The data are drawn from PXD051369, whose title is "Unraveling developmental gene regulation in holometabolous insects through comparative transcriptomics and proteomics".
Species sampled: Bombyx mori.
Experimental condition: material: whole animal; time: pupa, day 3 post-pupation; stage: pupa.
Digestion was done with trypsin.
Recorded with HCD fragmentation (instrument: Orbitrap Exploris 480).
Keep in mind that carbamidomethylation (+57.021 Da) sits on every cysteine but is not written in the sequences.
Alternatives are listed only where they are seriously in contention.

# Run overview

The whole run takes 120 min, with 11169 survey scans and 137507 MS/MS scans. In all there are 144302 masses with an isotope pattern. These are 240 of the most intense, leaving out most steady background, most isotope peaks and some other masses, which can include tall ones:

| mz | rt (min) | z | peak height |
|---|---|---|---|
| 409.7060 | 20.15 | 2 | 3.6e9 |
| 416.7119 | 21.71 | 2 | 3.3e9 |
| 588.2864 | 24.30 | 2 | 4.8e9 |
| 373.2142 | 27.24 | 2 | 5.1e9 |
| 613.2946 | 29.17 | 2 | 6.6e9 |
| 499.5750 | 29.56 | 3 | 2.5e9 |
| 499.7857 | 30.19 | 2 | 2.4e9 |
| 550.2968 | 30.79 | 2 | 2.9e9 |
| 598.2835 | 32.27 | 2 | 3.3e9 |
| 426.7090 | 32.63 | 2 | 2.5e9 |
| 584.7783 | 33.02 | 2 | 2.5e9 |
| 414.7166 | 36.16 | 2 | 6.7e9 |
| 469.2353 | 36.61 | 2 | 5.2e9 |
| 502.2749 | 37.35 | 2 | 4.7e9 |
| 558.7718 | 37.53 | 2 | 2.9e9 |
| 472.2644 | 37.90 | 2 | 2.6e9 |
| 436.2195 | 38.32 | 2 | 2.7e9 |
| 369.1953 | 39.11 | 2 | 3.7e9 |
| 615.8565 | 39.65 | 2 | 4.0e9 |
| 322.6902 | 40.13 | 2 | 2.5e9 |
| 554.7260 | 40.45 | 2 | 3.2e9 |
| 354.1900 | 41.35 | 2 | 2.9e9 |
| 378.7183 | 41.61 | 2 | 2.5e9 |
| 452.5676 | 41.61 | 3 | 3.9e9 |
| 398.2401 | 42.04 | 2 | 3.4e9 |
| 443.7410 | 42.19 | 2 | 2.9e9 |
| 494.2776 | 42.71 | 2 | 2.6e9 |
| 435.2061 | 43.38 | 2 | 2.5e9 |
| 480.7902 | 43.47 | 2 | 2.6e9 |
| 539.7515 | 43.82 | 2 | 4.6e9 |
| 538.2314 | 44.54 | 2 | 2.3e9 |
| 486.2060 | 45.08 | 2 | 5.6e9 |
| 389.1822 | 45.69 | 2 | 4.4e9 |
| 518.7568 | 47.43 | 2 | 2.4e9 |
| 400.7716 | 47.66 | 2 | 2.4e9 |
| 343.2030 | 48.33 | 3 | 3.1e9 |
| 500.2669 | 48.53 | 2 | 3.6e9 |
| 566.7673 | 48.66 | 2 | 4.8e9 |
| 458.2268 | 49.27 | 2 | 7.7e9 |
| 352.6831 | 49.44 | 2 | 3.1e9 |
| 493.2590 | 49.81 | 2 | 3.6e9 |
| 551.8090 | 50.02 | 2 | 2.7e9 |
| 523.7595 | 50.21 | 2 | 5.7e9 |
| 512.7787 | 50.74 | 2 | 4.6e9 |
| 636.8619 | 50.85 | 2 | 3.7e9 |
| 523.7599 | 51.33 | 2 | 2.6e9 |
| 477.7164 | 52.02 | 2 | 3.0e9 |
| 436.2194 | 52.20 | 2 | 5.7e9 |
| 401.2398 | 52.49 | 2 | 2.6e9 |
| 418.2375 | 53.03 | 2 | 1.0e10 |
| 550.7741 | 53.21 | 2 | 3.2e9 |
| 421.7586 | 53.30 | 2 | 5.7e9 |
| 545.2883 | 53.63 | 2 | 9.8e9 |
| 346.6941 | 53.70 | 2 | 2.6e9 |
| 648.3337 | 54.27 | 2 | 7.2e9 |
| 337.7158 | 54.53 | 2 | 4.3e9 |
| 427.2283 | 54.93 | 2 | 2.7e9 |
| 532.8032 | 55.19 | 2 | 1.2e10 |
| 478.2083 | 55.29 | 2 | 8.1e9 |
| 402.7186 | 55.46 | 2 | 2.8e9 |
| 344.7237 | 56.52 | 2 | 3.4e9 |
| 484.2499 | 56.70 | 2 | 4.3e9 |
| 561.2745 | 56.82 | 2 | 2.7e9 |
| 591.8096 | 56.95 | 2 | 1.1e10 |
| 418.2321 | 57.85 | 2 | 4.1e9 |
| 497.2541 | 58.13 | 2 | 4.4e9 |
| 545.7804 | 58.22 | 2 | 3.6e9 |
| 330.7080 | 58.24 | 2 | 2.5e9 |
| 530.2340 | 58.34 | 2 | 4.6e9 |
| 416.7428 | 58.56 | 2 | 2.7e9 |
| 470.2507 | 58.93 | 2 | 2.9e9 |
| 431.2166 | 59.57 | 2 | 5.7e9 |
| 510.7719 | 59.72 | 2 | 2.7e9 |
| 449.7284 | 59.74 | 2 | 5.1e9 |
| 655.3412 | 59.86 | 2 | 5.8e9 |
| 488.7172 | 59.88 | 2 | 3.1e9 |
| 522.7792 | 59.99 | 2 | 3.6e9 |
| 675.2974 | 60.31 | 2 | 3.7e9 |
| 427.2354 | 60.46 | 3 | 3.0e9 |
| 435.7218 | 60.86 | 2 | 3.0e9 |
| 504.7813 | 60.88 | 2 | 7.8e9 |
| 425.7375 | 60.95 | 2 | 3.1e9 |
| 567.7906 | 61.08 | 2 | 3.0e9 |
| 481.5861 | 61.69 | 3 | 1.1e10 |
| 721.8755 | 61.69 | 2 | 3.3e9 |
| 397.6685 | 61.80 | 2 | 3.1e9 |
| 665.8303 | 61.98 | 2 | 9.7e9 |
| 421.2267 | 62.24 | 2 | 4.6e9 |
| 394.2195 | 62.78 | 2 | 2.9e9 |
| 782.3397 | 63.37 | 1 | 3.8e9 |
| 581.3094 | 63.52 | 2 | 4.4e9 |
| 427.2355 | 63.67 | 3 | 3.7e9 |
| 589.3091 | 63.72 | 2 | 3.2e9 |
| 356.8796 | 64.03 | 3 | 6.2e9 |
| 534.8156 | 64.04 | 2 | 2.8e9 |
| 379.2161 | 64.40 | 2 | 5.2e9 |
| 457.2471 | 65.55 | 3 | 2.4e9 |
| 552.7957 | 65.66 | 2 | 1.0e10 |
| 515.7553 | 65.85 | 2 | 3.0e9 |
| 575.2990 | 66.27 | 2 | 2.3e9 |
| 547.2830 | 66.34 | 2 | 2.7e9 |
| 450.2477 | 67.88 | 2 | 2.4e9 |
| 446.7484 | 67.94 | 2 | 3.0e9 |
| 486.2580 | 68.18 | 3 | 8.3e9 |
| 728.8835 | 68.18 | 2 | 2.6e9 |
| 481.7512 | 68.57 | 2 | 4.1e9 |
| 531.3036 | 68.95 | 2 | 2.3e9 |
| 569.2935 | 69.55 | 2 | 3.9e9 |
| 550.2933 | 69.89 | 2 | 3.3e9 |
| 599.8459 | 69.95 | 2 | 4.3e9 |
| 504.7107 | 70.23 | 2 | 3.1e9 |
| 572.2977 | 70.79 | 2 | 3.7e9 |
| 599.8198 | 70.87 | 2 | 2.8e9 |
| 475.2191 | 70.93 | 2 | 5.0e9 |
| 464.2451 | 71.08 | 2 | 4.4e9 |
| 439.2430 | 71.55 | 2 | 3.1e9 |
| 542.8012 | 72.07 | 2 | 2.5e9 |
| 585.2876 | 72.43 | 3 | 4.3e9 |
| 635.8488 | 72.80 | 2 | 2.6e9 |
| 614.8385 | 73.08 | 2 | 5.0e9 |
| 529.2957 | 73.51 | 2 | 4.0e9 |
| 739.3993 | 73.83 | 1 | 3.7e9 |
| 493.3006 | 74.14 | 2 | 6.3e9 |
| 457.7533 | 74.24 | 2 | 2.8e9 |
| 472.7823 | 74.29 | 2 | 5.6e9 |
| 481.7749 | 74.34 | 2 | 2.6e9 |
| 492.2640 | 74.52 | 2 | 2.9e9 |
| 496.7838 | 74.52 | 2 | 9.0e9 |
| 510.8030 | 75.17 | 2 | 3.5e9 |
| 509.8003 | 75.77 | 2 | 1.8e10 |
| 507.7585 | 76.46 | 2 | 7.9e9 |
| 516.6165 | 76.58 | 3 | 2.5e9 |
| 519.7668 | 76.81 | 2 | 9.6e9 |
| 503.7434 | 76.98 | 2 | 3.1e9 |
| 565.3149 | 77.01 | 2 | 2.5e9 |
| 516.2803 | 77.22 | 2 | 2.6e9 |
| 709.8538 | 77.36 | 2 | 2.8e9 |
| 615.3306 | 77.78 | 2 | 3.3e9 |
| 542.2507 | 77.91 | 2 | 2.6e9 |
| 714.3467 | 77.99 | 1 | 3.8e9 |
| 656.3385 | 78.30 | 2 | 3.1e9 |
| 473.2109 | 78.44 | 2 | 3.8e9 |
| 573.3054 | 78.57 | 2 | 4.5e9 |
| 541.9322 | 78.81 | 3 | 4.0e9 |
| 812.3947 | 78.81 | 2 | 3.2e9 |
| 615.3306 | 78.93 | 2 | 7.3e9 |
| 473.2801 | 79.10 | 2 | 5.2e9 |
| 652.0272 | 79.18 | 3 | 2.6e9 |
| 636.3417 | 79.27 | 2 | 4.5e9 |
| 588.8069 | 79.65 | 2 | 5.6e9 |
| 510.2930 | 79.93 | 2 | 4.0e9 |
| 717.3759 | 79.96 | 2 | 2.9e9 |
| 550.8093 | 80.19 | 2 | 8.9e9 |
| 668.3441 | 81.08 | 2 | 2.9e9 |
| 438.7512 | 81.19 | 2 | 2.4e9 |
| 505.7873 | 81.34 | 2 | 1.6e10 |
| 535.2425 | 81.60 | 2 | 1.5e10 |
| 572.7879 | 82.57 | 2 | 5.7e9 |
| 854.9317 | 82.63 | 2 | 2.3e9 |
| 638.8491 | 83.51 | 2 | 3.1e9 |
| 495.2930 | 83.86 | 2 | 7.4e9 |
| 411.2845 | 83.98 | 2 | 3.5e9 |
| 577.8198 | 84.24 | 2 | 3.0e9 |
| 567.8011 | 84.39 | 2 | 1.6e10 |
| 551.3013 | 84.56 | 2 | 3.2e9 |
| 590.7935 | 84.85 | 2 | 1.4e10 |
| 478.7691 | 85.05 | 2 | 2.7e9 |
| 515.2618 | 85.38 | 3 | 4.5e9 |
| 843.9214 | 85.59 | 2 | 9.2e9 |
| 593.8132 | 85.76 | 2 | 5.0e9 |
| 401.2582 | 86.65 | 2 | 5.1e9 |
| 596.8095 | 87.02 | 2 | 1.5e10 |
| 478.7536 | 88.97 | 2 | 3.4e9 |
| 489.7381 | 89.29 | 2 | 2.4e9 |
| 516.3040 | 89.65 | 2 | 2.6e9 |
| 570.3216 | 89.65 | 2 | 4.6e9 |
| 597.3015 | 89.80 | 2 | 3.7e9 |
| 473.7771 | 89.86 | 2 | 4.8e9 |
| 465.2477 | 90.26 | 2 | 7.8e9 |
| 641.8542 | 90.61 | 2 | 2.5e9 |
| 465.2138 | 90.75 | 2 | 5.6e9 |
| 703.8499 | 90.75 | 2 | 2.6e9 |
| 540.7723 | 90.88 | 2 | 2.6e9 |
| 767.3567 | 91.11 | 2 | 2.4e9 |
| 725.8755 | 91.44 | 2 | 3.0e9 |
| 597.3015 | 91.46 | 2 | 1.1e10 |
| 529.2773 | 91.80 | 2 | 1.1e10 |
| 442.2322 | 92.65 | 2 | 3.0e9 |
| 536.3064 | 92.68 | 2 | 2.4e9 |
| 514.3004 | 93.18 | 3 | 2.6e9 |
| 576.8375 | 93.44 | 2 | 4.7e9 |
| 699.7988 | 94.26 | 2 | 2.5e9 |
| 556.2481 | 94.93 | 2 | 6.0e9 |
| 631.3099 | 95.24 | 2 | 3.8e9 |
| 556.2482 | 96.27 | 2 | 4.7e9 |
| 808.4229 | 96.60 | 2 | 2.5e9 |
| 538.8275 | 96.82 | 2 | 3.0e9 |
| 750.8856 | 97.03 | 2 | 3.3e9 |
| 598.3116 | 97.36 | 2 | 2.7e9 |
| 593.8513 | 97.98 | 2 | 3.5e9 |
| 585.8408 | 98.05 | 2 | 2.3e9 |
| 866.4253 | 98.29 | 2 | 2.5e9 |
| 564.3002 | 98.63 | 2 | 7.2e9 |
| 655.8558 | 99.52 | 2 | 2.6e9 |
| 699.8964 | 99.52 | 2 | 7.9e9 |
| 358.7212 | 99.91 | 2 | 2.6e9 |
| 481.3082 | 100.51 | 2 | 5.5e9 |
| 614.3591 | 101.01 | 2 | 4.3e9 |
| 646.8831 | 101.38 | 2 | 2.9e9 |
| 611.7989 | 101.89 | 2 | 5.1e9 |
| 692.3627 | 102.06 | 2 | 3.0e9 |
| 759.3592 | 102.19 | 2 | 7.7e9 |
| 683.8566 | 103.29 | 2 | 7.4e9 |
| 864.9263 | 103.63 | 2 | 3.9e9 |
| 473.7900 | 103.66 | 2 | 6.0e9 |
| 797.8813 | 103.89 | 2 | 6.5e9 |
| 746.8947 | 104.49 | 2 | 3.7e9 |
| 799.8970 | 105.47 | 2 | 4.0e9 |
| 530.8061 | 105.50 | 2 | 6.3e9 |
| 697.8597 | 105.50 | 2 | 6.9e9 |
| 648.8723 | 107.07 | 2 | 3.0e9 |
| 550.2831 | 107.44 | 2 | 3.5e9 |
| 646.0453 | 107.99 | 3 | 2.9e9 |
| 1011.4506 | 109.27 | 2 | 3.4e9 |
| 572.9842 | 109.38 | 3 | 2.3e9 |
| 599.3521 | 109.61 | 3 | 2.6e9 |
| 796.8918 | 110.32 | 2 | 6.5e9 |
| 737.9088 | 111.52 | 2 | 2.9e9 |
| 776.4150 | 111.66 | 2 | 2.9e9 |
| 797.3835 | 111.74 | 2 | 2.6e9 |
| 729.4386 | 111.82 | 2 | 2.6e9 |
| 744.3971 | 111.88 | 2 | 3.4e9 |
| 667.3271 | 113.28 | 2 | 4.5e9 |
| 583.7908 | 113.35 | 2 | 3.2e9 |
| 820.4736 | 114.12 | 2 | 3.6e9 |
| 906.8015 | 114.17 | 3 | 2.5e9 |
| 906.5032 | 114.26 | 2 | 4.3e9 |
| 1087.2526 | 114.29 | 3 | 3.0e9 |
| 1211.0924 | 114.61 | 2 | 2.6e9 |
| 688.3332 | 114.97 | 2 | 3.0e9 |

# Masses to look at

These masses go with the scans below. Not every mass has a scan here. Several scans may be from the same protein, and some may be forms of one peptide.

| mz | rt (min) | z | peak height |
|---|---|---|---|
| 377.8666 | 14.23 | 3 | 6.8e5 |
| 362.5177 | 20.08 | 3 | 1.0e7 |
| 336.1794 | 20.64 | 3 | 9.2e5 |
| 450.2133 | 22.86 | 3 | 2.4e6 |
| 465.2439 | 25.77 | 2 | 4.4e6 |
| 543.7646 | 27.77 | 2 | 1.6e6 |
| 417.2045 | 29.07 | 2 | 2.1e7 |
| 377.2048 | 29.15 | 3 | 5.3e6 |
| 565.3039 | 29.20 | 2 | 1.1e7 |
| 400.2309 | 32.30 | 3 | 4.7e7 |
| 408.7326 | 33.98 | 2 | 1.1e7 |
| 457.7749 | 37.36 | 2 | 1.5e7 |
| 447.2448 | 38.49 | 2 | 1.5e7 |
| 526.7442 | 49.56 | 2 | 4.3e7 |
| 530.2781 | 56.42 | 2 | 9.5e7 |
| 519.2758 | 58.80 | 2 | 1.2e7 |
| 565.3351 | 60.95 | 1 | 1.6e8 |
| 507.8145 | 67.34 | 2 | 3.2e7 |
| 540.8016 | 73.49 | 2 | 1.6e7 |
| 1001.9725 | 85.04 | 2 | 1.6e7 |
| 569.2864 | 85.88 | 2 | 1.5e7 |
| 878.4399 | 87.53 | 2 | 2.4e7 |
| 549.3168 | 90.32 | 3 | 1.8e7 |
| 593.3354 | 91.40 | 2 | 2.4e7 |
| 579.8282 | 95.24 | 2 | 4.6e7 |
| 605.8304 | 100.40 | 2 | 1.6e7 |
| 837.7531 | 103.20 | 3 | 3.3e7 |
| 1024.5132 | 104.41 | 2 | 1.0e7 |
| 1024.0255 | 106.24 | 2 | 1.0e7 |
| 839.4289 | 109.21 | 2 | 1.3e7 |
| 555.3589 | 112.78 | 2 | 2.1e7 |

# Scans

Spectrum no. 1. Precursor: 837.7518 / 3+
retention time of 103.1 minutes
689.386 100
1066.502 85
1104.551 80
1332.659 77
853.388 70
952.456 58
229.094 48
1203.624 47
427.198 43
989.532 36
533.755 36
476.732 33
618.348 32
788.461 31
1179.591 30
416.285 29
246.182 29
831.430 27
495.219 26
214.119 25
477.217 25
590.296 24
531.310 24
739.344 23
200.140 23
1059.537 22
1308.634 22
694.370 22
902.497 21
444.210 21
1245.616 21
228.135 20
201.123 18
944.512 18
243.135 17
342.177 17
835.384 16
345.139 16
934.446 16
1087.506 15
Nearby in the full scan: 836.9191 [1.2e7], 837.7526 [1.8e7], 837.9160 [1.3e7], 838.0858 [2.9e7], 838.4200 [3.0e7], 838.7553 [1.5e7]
Ranking: unassigned
Several fragments fit a peptide of similar m/z: NNLSWDIHYWIGR (2+, m/z 837.41): b2 229.09, b3 342.18, y5 694.37, y6 831.43, y7 944.51, y8 1059.54, y9 1245.62

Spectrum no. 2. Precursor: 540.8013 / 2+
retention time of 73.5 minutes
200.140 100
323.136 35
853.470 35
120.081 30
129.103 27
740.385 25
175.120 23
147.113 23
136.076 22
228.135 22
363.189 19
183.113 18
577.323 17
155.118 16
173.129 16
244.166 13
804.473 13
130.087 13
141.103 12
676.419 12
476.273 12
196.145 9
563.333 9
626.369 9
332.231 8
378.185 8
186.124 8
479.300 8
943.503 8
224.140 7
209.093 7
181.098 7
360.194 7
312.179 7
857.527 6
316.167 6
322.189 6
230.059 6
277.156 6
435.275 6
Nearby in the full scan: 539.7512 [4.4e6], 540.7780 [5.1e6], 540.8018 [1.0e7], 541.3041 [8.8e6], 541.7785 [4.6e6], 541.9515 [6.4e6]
Ranking:
1) NILYTLSEK: 0.99
Source protein: Nuclear pore complex protein Nup154 (A0A8R2LXZ4)
Peak identities:
m/z 200.14: a2
m/z 853.47: y7
m/z 129.10: y1-18
m/z 740.39: y6
m/z 147.11: y1
m/z 136.08: immonium Y
m/z 228.14: b2
m/z 363.19: y3
m/z 577.32: y5
m/z 130.09: y1-17
m/z 476.27: y4
m/z 277.16: int LY
Apparently also in the isolation window: M[Oxidation]EQLQLFR (2+, m/z 540.78): y1 175.12, y2 322.19, y3 435.28, y4 563.33, y5 676.42, y6 804.47

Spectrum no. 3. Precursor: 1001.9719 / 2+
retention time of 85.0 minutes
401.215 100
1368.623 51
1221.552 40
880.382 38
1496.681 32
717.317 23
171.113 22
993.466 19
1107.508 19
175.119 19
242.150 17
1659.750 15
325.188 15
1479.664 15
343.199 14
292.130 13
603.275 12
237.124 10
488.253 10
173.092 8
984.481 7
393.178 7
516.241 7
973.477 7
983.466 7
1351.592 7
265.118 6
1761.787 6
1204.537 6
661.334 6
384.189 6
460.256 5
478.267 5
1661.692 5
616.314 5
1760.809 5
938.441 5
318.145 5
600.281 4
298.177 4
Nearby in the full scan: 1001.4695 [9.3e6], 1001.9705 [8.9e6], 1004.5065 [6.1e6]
Ranking:
1) GLATYQFNNLYNSDPER picked at isotope +1: 0.99
Source protein: Uncharacterized protein (A0A8R2R377)
Peak identities:
m/z 401.22: y3
m/z 1368.62: y11
m/z 1221.55: y10
m/z 880.38: y7
m/z 1496.68: y12
m/z 717.32: y6
m/z 171.11: b2
m/z 993.47: y8
m/z 1107.51: y9
m/z 175.12: y1
m/z 242.15: b3
m/z 1659.75: y13
m/z 325.19: b4-18
m/z 1479.66: y12-17
m/z 343.20: b4
m/z 292.13: int YQ
m/z 603.28: y5
m/z 237.12: int TY-28
m/z 488.25: b5-18
m/z 173.09: int AT
m/z 393.18: int TYQ
m/z 516.24: y4
m/z 1351.59: y11-17
m/z 265.12: int TY
m/z 1204.54: y10-17
m/z 384.19: y3-17
m/z 616.31: b6-18

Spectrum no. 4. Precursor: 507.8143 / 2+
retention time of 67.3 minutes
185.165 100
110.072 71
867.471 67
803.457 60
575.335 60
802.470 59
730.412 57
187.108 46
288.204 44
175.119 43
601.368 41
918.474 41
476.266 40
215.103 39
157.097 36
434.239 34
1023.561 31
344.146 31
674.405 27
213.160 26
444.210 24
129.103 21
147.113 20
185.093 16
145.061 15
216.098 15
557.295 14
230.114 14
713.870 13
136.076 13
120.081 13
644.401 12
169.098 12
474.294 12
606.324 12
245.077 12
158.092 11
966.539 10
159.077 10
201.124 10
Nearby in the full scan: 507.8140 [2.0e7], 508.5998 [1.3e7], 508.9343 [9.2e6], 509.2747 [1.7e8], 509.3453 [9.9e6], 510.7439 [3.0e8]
Ranking:
1) IVSAAVDIVK: 0.90
Source protein: Nuclear pore complex protein Nup154 (A0A8R2LXZ4)
Peak identities:
m/z 185.17: a2
m/z 802.47: y8
m/z 213.16: b2
m/z 129.10: y1-18
m/z 147.11: y1
m/z 644.40: y6
m/z 474.29: y4

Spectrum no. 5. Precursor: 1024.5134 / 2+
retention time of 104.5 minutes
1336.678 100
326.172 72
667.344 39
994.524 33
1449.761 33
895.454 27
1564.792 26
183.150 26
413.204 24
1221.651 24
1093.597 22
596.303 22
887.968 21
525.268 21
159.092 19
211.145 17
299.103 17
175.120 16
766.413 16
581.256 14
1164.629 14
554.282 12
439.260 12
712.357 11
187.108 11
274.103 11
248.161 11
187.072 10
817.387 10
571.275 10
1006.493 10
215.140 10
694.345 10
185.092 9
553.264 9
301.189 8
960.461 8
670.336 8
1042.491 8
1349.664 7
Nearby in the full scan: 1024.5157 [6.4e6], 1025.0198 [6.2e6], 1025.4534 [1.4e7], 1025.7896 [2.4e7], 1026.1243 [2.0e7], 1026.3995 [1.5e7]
Ranking:
1) GESPLDLN[Deamidated]GAVVEVAANYTK: 0.99
Source protein: Spectrin beta chain (A0A8R2R021)
Peak identities:
m/z 1336.68: y13
m/z 326.17: int PLD
m/z 667.34: y6
m/z 994.52: y9
m/z 1449.76: y14
m/z 895.45: y8
m/z 1564.79: y15
m/z 183.15: int PL-28
m/z 413.20: int SPLD
m/z 1221.65: y12
m/z 1093.60: y10
m/z 596.30: y5
m/z 887.97: y17^2+
m/z 525.27: y4
m/z 211.15: int PL
m/z 766.41: y7
m/z 581.26: b6-18
m/z 1164.63: y11
m/z 554.28: int PLDLN[Deamidated]
m/z 439.26: int PLDL
m/z 712.36: b7
m/z 274.10: b3
m/z 248.16: y2
m/z 187.07: b2
m/z 694.35: b7-18
m/z 185.09: int SP

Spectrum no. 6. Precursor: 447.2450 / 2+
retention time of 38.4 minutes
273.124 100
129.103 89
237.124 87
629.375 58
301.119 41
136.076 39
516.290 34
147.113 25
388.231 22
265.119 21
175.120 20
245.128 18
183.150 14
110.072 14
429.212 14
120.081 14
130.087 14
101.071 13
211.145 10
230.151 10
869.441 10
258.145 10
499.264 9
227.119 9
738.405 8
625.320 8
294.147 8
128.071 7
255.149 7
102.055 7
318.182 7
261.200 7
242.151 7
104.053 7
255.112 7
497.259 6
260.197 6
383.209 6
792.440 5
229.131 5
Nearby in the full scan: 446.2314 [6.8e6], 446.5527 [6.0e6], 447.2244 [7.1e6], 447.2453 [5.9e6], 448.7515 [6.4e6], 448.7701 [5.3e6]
Ranking:
1) TYLQAAAR: 0.99
Source protein: Nuclear pore complex protein Nup154 (A0A8R2LXZ4)
Peak identities:
m/z 237.12: a2
m/z 629.38: y6
m/z 136.08: immonium Y
m/z 516.29: y5
m/z 388.23: y4
m/z 265.12: b2
m/z 175.12: y1
m/z 101.07: immonium Q
m/z 499.26: y5-17
m/z 792.44: y7
m/z 229.13: y2-17

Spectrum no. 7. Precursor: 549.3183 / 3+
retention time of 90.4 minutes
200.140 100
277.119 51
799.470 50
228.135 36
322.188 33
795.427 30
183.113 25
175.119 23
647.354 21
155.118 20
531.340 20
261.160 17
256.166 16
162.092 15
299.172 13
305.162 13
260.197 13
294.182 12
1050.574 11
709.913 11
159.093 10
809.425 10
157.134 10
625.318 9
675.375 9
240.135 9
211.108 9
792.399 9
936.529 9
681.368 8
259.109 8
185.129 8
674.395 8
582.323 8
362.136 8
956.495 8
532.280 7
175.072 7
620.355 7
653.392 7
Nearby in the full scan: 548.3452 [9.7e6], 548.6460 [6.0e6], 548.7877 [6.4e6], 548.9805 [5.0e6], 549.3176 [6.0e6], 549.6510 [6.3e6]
Ranking:
1) NLAALLNHPNLSQLK: 0.99
Source protein: Nuclear pore complex protein Nup154 (A0A8R2LXZ4)
Peak identities:
m/z 200.14: a2
m/z 799.47: y7
m/z 228.14: b2
m/z 256.17: int LAA
m/z 299.17: b3
m/z 260.20: y2
m/z 1050.57: y9
m/z 709.91: y13^2+
m/z 211.11: b2-17
m/z 936.53: y8
m/z 674.40: y12^2+

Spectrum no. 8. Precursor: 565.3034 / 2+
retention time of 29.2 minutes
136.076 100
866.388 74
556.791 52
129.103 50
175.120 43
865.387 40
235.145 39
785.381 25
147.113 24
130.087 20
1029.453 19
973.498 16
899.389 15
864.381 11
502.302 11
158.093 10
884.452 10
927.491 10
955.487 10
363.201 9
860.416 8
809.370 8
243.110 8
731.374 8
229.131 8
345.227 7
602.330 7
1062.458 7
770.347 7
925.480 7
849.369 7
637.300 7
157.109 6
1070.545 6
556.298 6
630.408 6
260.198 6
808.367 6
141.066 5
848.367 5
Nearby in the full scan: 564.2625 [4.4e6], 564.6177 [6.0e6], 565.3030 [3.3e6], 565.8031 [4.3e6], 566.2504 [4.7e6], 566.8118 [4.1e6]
Ranking:
1) RLEEAGEVAR: 0.99
Source protein: Nuclear pore complex protein Nup154 (A0A8R2LXZ4)
Peak identities:
m/z 556.79: prec-17^2+
m/z 175.12: y1
m/z 785.38: b7
m/z 973.50: y9
m/z 158.09: y1-17
m/z 884.45: b8
m/z 927.49: a9
m/z 955.49: b9
m/z 860.42: y8
m/z 731.37: y7
m/z 229.13: y2-17
m/z 345.23: y3
m/z 602.33: y6
m/z 157.11: y1-18
m/z 556.30: prec-18^2+

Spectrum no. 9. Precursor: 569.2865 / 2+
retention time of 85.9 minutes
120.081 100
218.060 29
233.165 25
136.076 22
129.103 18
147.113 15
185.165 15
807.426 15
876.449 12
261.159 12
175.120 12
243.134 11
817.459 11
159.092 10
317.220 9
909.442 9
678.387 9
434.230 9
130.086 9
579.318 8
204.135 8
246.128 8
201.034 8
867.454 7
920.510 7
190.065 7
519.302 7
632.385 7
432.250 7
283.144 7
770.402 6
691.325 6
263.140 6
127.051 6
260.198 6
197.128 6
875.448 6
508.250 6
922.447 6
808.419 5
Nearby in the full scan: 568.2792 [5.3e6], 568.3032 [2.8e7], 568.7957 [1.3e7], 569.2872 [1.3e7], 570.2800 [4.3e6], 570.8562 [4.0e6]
Ranking:
1) GCIEVFDLGK: 0.99
Source protein: Nuclear pore complex protein Nup154 (A0A8R2LXZ4)
Peak identities:
m/z 120.08: immonium F
m/z 218.06: b2
m/z 129.10: y1-18
m/z 147.11: y1
m/z 807.43: y7
m/z 243.13: int IE
m/z 317.22: y3
m/z 678.39: y6
m/z 130.09: y1-17
m/z 579.32: y5
m/z 204.14: y2
m/z 920.51: y8
m/z 190.07: a2
m/z 432.25: y4

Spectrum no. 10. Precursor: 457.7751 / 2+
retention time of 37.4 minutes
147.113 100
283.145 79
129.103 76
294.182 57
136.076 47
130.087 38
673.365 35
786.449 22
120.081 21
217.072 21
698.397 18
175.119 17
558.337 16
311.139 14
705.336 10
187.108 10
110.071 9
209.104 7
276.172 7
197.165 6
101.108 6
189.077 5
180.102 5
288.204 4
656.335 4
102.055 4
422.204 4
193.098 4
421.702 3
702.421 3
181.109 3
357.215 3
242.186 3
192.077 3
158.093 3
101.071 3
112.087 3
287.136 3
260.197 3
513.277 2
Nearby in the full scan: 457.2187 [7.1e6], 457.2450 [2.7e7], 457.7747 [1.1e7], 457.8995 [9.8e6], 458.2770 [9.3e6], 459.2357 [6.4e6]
Ranking:
1) KIQQEIR: 0.90
Source protein: HORMA domain-containing protein (A0A8R2AHF2)
Peak identities:
m/z 673.37: y5
m/z 786.45: y6
m/z 175.12: y1
m/z 101.11: a1
m/z 288.20: y2
m/z 656.34: y5-17
m/z 102.06: immonium E
m/z 242.19: b2
m/z 158.09: y1-17
m/z 101.07: immonium Q
m/z 112.09: immonium R-17

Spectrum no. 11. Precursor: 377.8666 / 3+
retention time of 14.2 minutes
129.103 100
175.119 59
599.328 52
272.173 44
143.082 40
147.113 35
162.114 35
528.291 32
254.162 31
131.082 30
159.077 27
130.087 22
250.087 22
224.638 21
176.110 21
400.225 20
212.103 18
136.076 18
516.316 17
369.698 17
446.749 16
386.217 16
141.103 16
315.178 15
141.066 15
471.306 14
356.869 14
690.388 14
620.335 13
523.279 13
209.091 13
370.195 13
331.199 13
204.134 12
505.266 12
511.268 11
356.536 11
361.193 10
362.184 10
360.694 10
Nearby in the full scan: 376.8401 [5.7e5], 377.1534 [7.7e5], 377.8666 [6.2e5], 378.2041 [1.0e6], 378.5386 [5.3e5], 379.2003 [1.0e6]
Ranking:
1) RPPPPHM[Oxidation]QR: 0.55
Source protein: Nuclear pore complex protein Nup154 (A0A8R2LXZ4), if the peptide is right
Peak identities:
m/z 175.12: y1
m/z 528.29: b5-17
m/z 254.16: b2
m/z 224.64: b4^2+
m/z 176.11: b3^2+
m/z 386.22: y3-64
m/z 356.54: prec-64^3+

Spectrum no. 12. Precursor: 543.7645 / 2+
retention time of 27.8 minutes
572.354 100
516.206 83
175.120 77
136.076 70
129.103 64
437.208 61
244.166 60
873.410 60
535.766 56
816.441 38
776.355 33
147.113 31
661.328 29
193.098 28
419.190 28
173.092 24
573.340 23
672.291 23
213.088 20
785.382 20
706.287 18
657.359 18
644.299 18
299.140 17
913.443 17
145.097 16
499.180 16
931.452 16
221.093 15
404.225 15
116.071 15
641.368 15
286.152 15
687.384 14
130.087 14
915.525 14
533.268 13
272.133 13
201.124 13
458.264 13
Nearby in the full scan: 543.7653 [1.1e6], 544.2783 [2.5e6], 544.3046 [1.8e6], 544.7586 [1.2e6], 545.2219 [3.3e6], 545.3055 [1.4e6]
Ranking:
1) GGVPDQEAASR: 0.98
Source protein: Guanine nucleotide-binding protein-like 3 homolog (101736688, A0A8R2AU95)
Peak identities:
m/z 175.12: y1
m/z 437.21: y8^2+
m/z 873.41: y8
m/z 776.36: y7
m/z 661.33: y6
m/z 644.30: y6-17
m/z 404.23: y4
m/z 533.27: y5

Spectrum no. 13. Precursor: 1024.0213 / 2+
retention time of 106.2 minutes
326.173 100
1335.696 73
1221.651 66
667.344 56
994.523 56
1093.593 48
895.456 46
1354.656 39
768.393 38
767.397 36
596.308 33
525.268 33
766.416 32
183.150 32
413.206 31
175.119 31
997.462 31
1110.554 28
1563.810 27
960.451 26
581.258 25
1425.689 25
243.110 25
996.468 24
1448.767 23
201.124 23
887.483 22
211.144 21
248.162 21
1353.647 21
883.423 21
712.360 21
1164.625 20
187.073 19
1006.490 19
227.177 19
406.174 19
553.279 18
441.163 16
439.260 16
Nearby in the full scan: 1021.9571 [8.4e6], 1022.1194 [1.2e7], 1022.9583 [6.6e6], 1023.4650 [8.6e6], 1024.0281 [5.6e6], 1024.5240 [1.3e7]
Compared with scan 5, the neutral mass is about 0.98 Da lighter. Shared peaks include that scan's y5, y6, y7, y8, y9, y10, y11 and y12. Moved by the same mass, divided by the ion's charge: that scan's y13 to 1335.70, y14 to 1448.77, y15 to 1563.81, y17^2+ to 887.48.
Ranking:
1) GESPLDLNGAVVEVAANYTK: 0.99
Source protein: Spectrin beta chain (A0A8R2R021)
Peak identities:
m/z 326.17: int PLD
m/z 1335.70: y13
m/z 1221.65: y12
m/z 667.34: y6
m/z 994.52: y9
m/z 1093.59: y10
m/z 895.46: y8
m/z 596.31: y5
m/z 525.27: y4
m/z 766.42: y7
m/z 183.15: int PL-28
m/z 413.21: int SPLD
m/z 1563.81: y15
m/z 581.26: b6-18
m/z 243.11: int NGA
m/z 1448.77: y14
m/z 887.48: y17^2+
m/z 211.14: int PL
m/z 248.16: y2
m/z 883.42: b9
m/z 712.36: b7
m/z 1164.63: y11
m/z 187.07: b2
m/z 439.26: int PLDL

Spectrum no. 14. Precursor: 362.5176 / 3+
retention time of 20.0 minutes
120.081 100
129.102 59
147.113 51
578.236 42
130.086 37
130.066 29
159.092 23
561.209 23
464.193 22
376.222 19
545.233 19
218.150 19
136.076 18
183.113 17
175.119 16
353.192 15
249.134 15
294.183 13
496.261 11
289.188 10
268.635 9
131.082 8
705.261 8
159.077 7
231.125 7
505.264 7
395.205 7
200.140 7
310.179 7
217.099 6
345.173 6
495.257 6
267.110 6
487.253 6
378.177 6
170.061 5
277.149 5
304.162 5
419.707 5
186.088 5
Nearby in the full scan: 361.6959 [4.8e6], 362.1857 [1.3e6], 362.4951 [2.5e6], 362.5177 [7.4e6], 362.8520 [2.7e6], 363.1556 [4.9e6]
Ranking:
1) KHEWESAAK: 0.99
Source protein: Spectrin beta chain (A0A8R2R021)
Peak identities:
m/z 129.10: y1-18
m/z 147.11: y1
m/z 130.09: y1-17
m/z 159.09: immonium W
m/z 376.22: y4
m/z 218.15: y2
m/z 249.13: b2-17
m/z 289.19: y3
m/z 505.26: y5
m/z 395.21: b3
m/z 200.14: y2-18
m/z 487.25: y5-18
m/z 378.18: b3-17

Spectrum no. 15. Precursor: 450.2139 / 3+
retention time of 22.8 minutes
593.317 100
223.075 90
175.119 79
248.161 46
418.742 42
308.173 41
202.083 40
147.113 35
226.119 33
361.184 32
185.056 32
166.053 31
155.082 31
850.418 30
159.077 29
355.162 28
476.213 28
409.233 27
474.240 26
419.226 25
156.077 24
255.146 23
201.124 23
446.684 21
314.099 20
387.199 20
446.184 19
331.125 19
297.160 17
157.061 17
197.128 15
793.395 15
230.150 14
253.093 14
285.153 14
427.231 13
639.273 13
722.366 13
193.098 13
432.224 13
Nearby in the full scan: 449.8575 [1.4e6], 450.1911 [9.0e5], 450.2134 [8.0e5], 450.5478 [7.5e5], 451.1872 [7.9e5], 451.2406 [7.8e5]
Ranking:
1) SNEAPGAEPSPHR: 0.99
Source protein: Nuclear pore complex protein Nup154 (A0A8R2LXZ4)
Peak identities:
m/z 593.32: y5
m/z 175.12: y1
m/z 202.08: b2
m/z 226.12: int APG
m/z 185.06: b2-17
m/z 850.42: y8
m/z 355.16: int EAPG
m/z 409.23: y3
m/z 474.24: y9^2+
m/z 314.10: b3-17
m/z 331.13: b3
m/z 297.16: y5^2+
m/z 793.40: y7
m/z 722.37: y6

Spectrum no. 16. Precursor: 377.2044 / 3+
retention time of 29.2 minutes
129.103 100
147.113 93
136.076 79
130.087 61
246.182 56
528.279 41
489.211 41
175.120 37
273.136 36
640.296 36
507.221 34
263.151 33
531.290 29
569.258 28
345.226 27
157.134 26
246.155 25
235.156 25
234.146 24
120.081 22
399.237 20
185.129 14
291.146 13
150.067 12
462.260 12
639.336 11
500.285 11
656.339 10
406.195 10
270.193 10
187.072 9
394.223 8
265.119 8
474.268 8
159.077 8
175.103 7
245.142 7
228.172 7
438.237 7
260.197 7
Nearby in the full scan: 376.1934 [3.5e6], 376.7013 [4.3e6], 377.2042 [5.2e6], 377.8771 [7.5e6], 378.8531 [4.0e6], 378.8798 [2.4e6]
Ranking:
1) RLEEAGEVAR: 0.99
Source protein: Nuclear pore complex protein Nup154 (A0A8R2LXZ4)
Peak identities:
m/z 528.28: b4
m/z 175.12: y1
m/z 531.29: y5
m/z 345.23: y3
m/z 246.16: y2
m/z 399.24: b3
m/z 500.29: a4
m/z 656.34: b6
m/z 270.19: b2
m/z 474.27: y4

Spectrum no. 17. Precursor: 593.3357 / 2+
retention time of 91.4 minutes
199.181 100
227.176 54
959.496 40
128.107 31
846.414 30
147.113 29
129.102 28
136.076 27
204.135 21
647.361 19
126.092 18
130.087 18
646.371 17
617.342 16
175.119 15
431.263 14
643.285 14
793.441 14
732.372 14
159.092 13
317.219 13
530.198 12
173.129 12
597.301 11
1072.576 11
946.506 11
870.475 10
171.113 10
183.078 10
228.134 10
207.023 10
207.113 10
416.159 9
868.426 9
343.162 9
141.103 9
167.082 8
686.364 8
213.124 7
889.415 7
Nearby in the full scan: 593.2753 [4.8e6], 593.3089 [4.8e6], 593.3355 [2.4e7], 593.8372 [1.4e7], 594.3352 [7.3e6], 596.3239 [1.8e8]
Ranking:
1) ILLNDWNIGK: 0.99
Source protein: Guanine nucleotide-binding protein-like 3 homolog (101736688, A0A8R2AU95)
Peak identities:
m/z 199.18: a2
m/z 227.18: b2
m/z 959.50: y8
m/z 846.41: y7
m/z 147.11: y1
m/z 129.10: y1-18
m/z 204.14: y2
m/z 130.09: y1-17
m/z 617.34: y5
m/z 431.26: y4
m/z 732.37: y6
m/z 159.09: immonium W
m/z 317.22: y3
m/z 530.20: int NDWN
m/z 1072.58: y9
m/z 171.11: int IG
m/z 228.13: int LN
m/z 416.16: int NDW
m/z 343.16: int LND

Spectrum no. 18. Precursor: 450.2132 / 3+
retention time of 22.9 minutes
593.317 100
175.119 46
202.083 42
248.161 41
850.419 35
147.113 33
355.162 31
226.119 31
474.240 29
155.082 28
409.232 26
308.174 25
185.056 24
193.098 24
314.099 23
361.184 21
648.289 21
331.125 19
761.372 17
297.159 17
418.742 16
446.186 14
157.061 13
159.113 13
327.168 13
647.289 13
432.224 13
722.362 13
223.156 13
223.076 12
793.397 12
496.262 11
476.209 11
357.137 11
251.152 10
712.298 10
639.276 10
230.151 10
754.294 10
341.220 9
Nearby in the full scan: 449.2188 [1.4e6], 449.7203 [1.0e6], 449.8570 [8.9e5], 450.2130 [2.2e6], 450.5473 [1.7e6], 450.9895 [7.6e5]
The same precursor as scan 15 and at about the same time. The peaks in common include scan 15's y1, y3, y5, y5^2+, y6, y7, y8 and y9^2+.
Ranking:
1) SNEAPGAEPSPHR: 0.99
Source protein: Nuclear pore complex protein Nup154 (A0A8R2LXZ4)
Peak identities:
m/z 593.32: y5
m/z 175.12: y1
m/z 202.08: b2
m/z 850.42: y8
m/z 355.16: int EAPG
m/z 226.12: int APG
m/z 474.24: y9^2+
m/z 155.08: int PG
m/z 409.23: y3
m/z 185.06: b2-17
m/z 314.10: b3-17
m/z 331.13: b3
m/z 297.16: y5^2+
m/z 722.36: y6
m/z 793.40: y7
m/z 496.26: y4

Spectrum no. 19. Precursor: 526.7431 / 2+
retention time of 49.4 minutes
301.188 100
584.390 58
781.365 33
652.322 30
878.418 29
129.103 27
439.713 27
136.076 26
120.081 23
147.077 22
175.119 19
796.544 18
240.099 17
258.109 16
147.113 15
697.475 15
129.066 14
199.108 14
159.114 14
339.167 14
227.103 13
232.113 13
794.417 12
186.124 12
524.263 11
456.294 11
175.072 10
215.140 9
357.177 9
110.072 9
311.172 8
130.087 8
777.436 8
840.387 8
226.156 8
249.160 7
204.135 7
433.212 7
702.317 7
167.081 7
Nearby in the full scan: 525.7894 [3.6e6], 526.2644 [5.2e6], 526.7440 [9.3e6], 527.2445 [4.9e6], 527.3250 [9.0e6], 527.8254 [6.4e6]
Ranking:
1) SSPEQYWR: 0.99
Source protein: Spectrin beta chain (A0A8R2R021)
Peak identities:
m/z 781.37: y5
m/z 652.32: y4
m/z 878.42: y6
m/z 439.71: y6^2+
m/z 136.08: immonium Y
m/z 147.08: a2
m/z 175.12: y1
m/z 524.26: y3
m/z 175.07: b2

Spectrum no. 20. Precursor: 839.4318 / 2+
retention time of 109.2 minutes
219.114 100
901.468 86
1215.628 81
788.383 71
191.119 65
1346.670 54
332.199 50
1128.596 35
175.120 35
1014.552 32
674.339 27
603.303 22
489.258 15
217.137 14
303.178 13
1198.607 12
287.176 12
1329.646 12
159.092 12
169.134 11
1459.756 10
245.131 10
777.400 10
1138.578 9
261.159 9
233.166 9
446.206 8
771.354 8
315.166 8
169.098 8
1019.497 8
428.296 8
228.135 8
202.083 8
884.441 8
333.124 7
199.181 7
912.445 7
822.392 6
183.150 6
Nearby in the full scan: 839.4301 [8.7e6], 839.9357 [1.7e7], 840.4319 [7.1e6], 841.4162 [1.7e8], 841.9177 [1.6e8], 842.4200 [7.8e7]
Ranking:
1) AFIMSNLLNANWQR: 0.99
Source protein: Uncharacterized protein (A0A8R2R377)
Peak identities:
m/z 219.11: b2
m/z 901.47: y7
m/z 1215.63: y10
m/z 788.38: y6
m/z 191.12: a2
m/z 1346.67: y11
m/z 332.20: b3
m/z 1128.60: y9
m/z 175.12: y1
m/z 1014.55: y8
m/z 674.34: y5
m/z 603.30: y4
m/z 489.26: y3
m/z 217.14: int IM-28
m/z 303.18: y2
m/z 1198.61: y10-17
m/z 1329.65: y11-17
m/z 159.09: immonium W
m/z 1459.76: y12
m/z 245.13: int IM
m/z 777.40: b7
m/z 261.16: int FI
m/z 233.17: int FI-28
m/z 446.21: int IMSN
m/z 771.35: y6-17
m/z 315.17: int SNL
m/z 228.14: int NL
m/z 202.08: int SN
m/z 884.44: y7-17
m/z 333.12: int MSN

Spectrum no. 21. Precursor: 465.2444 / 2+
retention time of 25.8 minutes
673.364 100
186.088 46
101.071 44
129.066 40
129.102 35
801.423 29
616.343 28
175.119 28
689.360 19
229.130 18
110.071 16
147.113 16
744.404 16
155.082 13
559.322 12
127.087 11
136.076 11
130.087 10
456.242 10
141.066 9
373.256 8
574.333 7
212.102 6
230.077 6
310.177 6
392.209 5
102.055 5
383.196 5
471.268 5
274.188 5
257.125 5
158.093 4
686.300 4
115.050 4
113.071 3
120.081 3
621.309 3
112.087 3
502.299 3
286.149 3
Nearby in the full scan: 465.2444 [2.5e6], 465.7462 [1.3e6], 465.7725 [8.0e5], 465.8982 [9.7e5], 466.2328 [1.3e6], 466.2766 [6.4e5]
Ranking:
1) GAGAGGGEVVR: 0.99
Source protein: Nuclear pore complex protein Nup154 (A0A8R2LXZ4)
Peak identities:
m/z 673.36: y7
m/z 186.09: b3
m/z 101.07: a2
m/z 129.07: b2
m/z 801.42: y9
m/z 616.34: y6
m/z 175.12: y1
m/z 229.13: a4
m/z 744.40: y8
m/z 559.32: y5
m/z 456.24: prec-18^2+
m/z 373.26: y3
m/z 392.21: y9-18^2+
m/z 102.06: immonium E
m/z 274.19: y2
m/z 257.13: b4
m/z 158.09: a3
m/z 115.05: int GG
m/z 112.09: immonium R-17
m/z 502.30: y4

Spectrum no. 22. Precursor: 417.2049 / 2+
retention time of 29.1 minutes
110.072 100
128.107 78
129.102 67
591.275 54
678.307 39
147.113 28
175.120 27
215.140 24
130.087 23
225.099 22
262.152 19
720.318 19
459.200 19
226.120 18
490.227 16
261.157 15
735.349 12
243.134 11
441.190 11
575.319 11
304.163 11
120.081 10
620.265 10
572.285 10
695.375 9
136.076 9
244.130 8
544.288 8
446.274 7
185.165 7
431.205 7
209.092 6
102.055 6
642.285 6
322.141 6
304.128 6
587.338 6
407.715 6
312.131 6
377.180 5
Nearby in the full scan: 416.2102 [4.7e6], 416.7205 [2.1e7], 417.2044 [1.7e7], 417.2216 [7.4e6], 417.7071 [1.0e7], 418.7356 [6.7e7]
Ranking:
1) IEVDDSR: 0.85
Source protein: Nuclear pore complex protein Nup154 (A0A8R2LXZ4)
Peak identities:
m/z 591.28: y5
m/z 175.12: y1
m/z 215.14: a2
m/z 262.15: y2
m/z 720.32: y6
m/z 243.13: b2
m/z 102.06: immonium E
m/z 377.18: y3
Apparently also in the isolation window: HSSFLNK (2+, m/z 416.72): y1 147.11, b2 225.10, y2 261.16, b3 312.13, b4 459.20, b5 572.29, y6 695.38

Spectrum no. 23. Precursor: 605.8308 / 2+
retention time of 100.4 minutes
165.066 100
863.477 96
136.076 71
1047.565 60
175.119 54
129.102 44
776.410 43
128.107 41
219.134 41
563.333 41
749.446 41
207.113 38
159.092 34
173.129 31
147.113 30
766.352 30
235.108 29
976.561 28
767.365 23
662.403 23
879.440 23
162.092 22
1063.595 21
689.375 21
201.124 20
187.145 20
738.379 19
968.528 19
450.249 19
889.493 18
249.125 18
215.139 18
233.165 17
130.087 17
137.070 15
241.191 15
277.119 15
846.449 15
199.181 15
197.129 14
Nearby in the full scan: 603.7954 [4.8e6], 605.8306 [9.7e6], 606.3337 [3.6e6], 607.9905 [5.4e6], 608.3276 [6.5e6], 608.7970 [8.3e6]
Ranking:
1) FSINSVLFQR: 0.99
Source protein: HORMA domain-containing protein (A0A8R2AHF2)
Peak identities:
m/z 863.48: y7
m/z 175.12: y1
m/z 563.33: y4
m/z 207.11: a2
m/z 235.11: b2
m/z 976.56: y8
m/z 662.40: y5
m/z 1063.60: y9
m/z 450.25: y3
m/z 846.45: y7-17

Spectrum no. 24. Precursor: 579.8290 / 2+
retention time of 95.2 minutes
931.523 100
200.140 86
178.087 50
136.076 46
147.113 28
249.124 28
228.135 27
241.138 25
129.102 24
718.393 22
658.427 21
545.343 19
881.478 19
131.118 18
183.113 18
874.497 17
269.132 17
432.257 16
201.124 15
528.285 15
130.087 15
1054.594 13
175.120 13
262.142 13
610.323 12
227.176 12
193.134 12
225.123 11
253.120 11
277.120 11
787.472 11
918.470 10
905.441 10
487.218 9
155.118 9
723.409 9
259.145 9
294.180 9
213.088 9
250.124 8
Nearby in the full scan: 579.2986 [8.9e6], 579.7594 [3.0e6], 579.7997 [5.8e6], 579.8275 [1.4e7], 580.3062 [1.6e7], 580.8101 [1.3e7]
Ranking:
1) NLGSELLSLGR: 0.99
Source protein: Nuclear pore complex protein Nup154 (A0A8R2LXZ4)
Peak identities:
m/z 931.52: y9
m/z 200.14: a2
m/z 228.14: b2
m/z 658.43: y6
m/z 545.34: y5
m/z 874.50: y8
m/z 432.26: y4
m/z 175.12: y1
m/z 787.47: y7

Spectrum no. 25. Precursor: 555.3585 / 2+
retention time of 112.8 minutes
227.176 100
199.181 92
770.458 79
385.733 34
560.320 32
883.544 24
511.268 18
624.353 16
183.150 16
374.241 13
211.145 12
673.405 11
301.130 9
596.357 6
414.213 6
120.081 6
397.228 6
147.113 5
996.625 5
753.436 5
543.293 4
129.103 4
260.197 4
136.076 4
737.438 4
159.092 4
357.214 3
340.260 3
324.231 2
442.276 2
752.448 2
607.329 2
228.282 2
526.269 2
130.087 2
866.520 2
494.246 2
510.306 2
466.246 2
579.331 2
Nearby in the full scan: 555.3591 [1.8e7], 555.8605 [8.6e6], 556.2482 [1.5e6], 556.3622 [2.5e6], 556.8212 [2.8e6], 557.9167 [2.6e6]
Ranking:
1) ILLPIWNLK: 0.99
Source protein: Nuclear pore complex protein Nup154 (A0A8R2LXZ4)
Peak identities:
m/z 227.18: b2
m/z 199.18: a2
m/z 770.46: y6
m/z 385.73: y6^2+
m/z 560.32: y4
m/z 883.54: y7
m/z 511.27: int PIWN
m/z 624.35: int PIWNL
m/z 183.15: int LP-28
m/z 374.24: y3
m/z 211.15: int LP
m/z 673.41: y5
m/z 301.13: int WN
m/z 414.21: int IWN
m/z 397.23: int PIW
m/z 147.11: y1
m/z 996.63: y8
m/z 753.44: y6-17
m/z 543.29: y4-17
m/z 129.10: y1-18
m/z 260.20: y2
m/z 159.09: immonium W
m/z 357.21: y3-17
m/z 340.26: b3
m/z 324.23: int LLP
m/z 442.28: y7^2+
m/z 130.09: y1-17
m/z 866.52: y7-17
m/z 510.31: int LPIW

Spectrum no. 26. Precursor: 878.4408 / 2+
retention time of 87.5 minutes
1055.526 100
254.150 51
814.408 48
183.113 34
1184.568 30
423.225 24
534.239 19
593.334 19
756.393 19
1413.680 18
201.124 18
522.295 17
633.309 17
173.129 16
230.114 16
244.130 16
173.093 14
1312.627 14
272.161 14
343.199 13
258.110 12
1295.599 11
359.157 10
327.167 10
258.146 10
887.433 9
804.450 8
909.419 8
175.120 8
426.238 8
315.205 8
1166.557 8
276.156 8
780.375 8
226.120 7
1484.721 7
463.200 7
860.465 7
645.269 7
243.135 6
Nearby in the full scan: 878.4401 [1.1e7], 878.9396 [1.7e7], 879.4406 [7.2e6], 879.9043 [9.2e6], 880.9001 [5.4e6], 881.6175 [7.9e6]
Ranking:
1) VTAATQEPAMYAVFEK: 0.90
Source protein: Uncharacterized protein (A0A8R2R377)
Peak identities:
m/z 1055.53: y9
m/z 254.15: b3-18
m/z 183.11: b2-18
m/z 1184.57: y10
m/z 423.23: y3
m/z 534.24: int PAMYA
m/z 593.33: y5
m/z 756.39: y6
m/z 1413.68: y12
m/z 201.12: b2
m/z 522.30: y4
m/z 633.31: int PAMYAV
m/z 173.13: a2
m/z 230.11: int TQ
m/z 244.13: int TAA
m/z 173.09: int TA
m/z 1312.63: y11
m/z 272.16: b3
m/z 343.20: b4
m/z 258.11: int QE
m/z 1295.60: y11-17
m/z 359.16: int TQE
m/z 258.15: y2-18
m/z 887.43: y7
m/z 426.24: b5-18
m/z 315.21: a4
m/z 1166.56: y10-18
m/z 276.16: y2
m/z 226.12: int TAA-18
m/z 1484.72: y13
m/z 463.20: int PAMY

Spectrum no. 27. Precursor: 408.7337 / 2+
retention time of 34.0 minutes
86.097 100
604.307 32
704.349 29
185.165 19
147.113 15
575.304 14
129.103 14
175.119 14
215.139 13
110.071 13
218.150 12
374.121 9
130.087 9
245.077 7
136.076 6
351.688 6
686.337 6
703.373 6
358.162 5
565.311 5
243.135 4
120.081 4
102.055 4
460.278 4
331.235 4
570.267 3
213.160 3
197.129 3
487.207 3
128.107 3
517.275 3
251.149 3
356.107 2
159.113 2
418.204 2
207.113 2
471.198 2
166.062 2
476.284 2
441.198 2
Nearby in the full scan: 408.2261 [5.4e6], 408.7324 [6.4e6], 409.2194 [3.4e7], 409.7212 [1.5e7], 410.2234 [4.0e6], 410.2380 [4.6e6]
Ranking:
1) LVSVNER: 0.85
Source protein: Nuclear pore complex protein Nup154 (A0A8R2LXZ4)
Peak identities:
m/z 86.10: immonium L/I
m/z 604.31: y5
m/z 185.17: a2
m/z 175.12: y1
m/z 703.37: y6
m/z 102.06: immonium E
m/z 213.16: b2
m/z 517.28: y4
m/z 418.20: y3
Apparently also in the isolation window: IEDEIAK (2+, m/z 409.22): y1 147.11, y2 218.15, b2 243.14, y3 331.24, b3 358.16, y4 460.28, b4 487.21, y5 575.30, y6 704.35

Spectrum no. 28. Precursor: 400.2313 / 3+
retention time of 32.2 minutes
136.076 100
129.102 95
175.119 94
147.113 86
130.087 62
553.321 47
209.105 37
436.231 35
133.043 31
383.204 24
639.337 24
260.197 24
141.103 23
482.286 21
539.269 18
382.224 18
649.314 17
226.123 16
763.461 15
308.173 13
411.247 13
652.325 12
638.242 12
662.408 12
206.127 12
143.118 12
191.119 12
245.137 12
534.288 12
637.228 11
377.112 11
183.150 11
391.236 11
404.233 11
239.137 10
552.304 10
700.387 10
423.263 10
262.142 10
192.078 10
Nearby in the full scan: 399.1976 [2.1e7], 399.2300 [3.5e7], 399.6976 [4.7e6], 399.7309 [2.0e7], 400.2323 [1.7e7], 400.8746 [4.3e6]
Ranking:
1) AHVQPLAAHVR: 0.99
Source protein: Nuclear pore complex protein Nup154 (A0A8R2LXZ4)
Peak identities:
m/z 175.12: y1
m/z 553.32: y5
m/z 209.11: b2
m/z 436.23: b4
m/z 482.29: y4
m/z 763.46: y7
m/z 308.17: b3
m/z 411.25: y3
m/z 206.13: y3^2+
m/z 700.39: b7-17

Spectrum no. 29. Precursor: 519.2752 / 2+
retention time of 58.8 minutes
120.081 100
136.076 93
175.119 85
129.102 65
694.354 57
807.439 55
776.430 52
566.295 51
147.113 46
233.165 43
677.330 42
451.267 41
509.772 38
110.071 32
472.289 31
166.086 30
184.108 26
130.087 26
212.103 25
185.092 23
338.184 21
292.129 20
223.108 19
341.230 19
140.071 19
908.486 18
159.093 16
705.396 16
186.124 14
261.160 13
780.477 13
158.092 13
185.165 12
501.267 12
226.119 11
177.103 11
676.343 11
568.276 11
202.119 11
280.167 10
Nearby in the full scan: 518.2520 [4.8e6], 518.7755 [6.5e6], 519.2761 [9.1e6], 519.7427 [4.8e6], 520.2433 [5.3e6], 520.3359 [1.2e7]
Ranking:
1) QTLQDLYR picked at isotope +1: 0.99
Source protein: Guanine nucleotide-binding protein-like 3 homolog (101736688, A0A8R2AU95)
Peak identities:
m/z 136.08: immonium Y
m/z 175.12: y1
m/z 694.35: y5
m/z 807.44: y6
m/z 566.30: y4
m/z 677.33: y5-17
m/z 451.27: y3
m/z 509.77: prec-18^2+
m/z 212.10: b2-18
m/z 338.18: y2
m/z 908.49: y7
m/z 158.09: y1-17
m/z 676.34: y5-18
m/z 568.28: b5-18
m/z 202.12: a2

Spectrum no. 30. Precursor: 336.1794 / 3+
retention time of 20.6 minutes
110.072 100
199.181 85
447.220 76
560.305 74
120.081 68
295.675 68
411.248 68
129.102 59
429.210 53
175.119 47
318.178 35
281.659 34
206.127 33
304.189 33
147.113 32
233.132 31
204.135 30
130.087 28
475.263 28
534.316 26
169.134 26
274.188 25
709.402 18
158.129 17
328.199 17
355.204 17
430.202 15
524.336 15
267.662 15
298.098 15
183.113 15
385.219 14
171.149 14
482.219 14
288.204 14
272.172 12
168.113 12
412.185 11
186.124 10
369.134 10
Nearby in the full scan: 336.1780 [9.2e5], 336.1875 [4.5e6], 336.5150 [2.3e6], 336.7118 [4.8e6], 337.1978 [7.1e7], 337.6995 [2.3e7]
Ranking:
1) HCAIHQLK: 0.70
2) IDFAQDIGK: 0.05
More than one peptide fits the precursor and some of the fragments.
Source protein: Uncharacterized protein (A0A8R2R377), if the peptide is right
Peak identities, assuming the first:
m/z 110.07: immonium H
m/z 129.10: y1-18
m/z 147.11: y1
m/z 130.09: y1-17
m/z 298.10: b2
m/z 482.22: b4
m/z 369.13: b3

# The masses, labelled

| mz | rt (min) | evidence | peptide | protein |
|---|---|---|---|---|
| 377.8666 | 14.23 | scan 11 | RPPPPHM[Oxidation]QR (uncertain) | Nuclear pore complex protein Nup154 (A0A8R2LXZ4), if the peptide is right |
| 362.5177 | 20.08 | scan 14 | KHEWESAAK | Spectrin beta chain (A0A8R2R021) |
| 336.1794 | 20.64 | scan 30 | HCAIHQLK (uncertain) | Uncharacterized protein (A0A8R2R377), if the peptide is right |
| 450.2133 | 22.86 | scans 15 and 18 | SNEAPGAEPSPHR | Nuclear pore complex protein Nup154 (A0A8R2LXZ4) |
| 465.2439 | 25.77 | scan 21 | GAGAGGGEVVR | Nuclear pore complex protein Nup154 (A0A8R2LXZ4) |
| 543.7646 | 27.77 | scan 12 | GGVPDQEAASR | Guanine nucleotide-binding protein-like 3 homolog (A0A8R2AU95) |
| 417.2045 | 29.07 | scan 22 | IEVDDSR | Nuclear pore complex protein Nup154 (A0A8R2LXZ4) |
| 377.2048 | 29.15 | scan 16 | RLEEAGEVAR | Nuclear pore complex protein Nup154 (A0A8R2LXZ4) |
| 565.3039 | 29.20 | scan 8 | RLEEAGEVAR | Nuclear pore complex protein Nup154 (A0A8R2LXZ4) |
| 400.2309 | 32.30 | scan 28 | AHVQPLAAHVR | Nuclear pore complex protein Nup154 (A0A8R2LXZ4) |
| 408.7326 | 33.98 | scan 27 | LVSVNER | Nuclear pore complex protein Nup154 (A0A8R2LXZ4) |
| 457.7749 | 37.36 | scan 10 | KIQQEIR | HORMA domain-containing protein (A0A8R2AHF2) |
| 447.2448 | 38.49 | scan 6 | TYLQAAAR | Nuclear pore complex protein Nup154 (A0A8R2LXZ4) |
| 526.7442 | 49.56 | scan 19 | SSPEQYWR | Spectrin beta chain (A0A8R2R021) |
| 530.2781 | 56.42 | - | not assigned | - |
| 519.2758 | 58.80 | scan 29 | QTLQDLYR picked at isotope +1 | Guanine nucleotide-binding protein-like 3 homolog (A0A8R2AU95) |
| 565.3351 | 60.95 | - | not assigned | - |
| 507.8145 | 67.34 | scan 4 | IVSAAVDIVK | Nuclear pore complex protein Nup154 (A0A8R2LXZ4) |
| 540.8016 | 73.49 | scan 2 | NILYTLSEK | Nuclear pore complex protein Nup154 (A0A8R2LXZ4) |
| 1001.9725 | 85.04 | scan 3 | GLATYQFNNLYNSDPER picked at isotope +1 | Uncharacterized protein (A0A8R2R377) |
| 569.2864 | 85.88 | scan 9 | GCIEVFDLGK | Nuclear pore complex protein Nup154 (A0A8R2LXZ4) |
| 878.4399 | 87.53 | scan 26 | VTAATQEPAMYAVFEK | Uncharacterized protein (A0A8R2R377) |
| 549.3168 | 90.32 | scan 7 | NLAALLNHPNLSQLK | Nuclear pore complex protein Nup154 (A0A8R2LXZ4) |
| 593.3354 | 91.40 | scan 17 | ILLNDWNIGK | Guanine nucleotide-binding protein-like 3 homolog (A0A8R2AU95) |
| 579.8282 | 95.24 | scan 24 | NLGSELLSLGR | Nuclear pore complex protein Nup154 (A0A8R2LXZ4) |
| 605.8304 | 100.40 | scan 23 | FSINSVLFQR | HORMA domain-containing protein (A0A8R2AHF2) |
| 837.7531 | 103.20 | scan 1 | not assigned | - |
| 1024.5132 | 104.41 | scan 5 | GESPLDLN[Deamidated]GAVVEVAANYTK | Spectrin beta chain (A0A8R2R021) |
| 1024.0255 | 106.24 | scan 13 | GESPLDLNGAVVEVAANYTK | Spectrin beta chain (A0A8R2R021) |
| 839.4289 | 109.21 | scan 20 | AFIMSNLLNANWQR | Uncharacterized protein (A0A8R2R377) |
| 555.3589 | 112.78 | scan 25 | ILLPIWNLK | Nuclear pore complex protein Nup154 (A0A8R2LXZ4) |

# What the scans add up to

- Scans 2, 4, 6, 7, 8, 9, 15, 16, 18, 21, 22, 24, 25, 27 and 28: 13 peptides of Nuclear pore complex protein Nup154 (A0A8R2LXZ4). These scans cover residues 50-64, 260-285, 301-310, 668-676, 936-948, 997-1007, 1015-1022, 1082-1102, 1257-1263 and 1287-1297 of its 1339 residues. Scan 11 may belong here too.
- Scans 3, 20 and 26: 3 peptides of Uncharacterized protein (A0A8R2R377). These scans cover residues 175-221 of its 244 residues. Scan 30 may belong here too.
- Scans 5, 13, 14 and 19: 3 peptides of Spectrin beta chain (A0A8R2R021). These scans cover residues 2262-2270 and 2300-2327 of its 2403 residues.
- Scans 10 and 23: 2 peptides of HORMA domain-containing protein (A0A8R2AHF2). These scans cover residues 25-34 and 127-133 of its 207 residues.
- Scans 12, 17 and 29: 3 peptides of Guanine nucleotide-binding protein-like 3 homolog (101736688, A0A8R2AU95). These scans cover residues 364-371 and 395-415 of its 586 residues.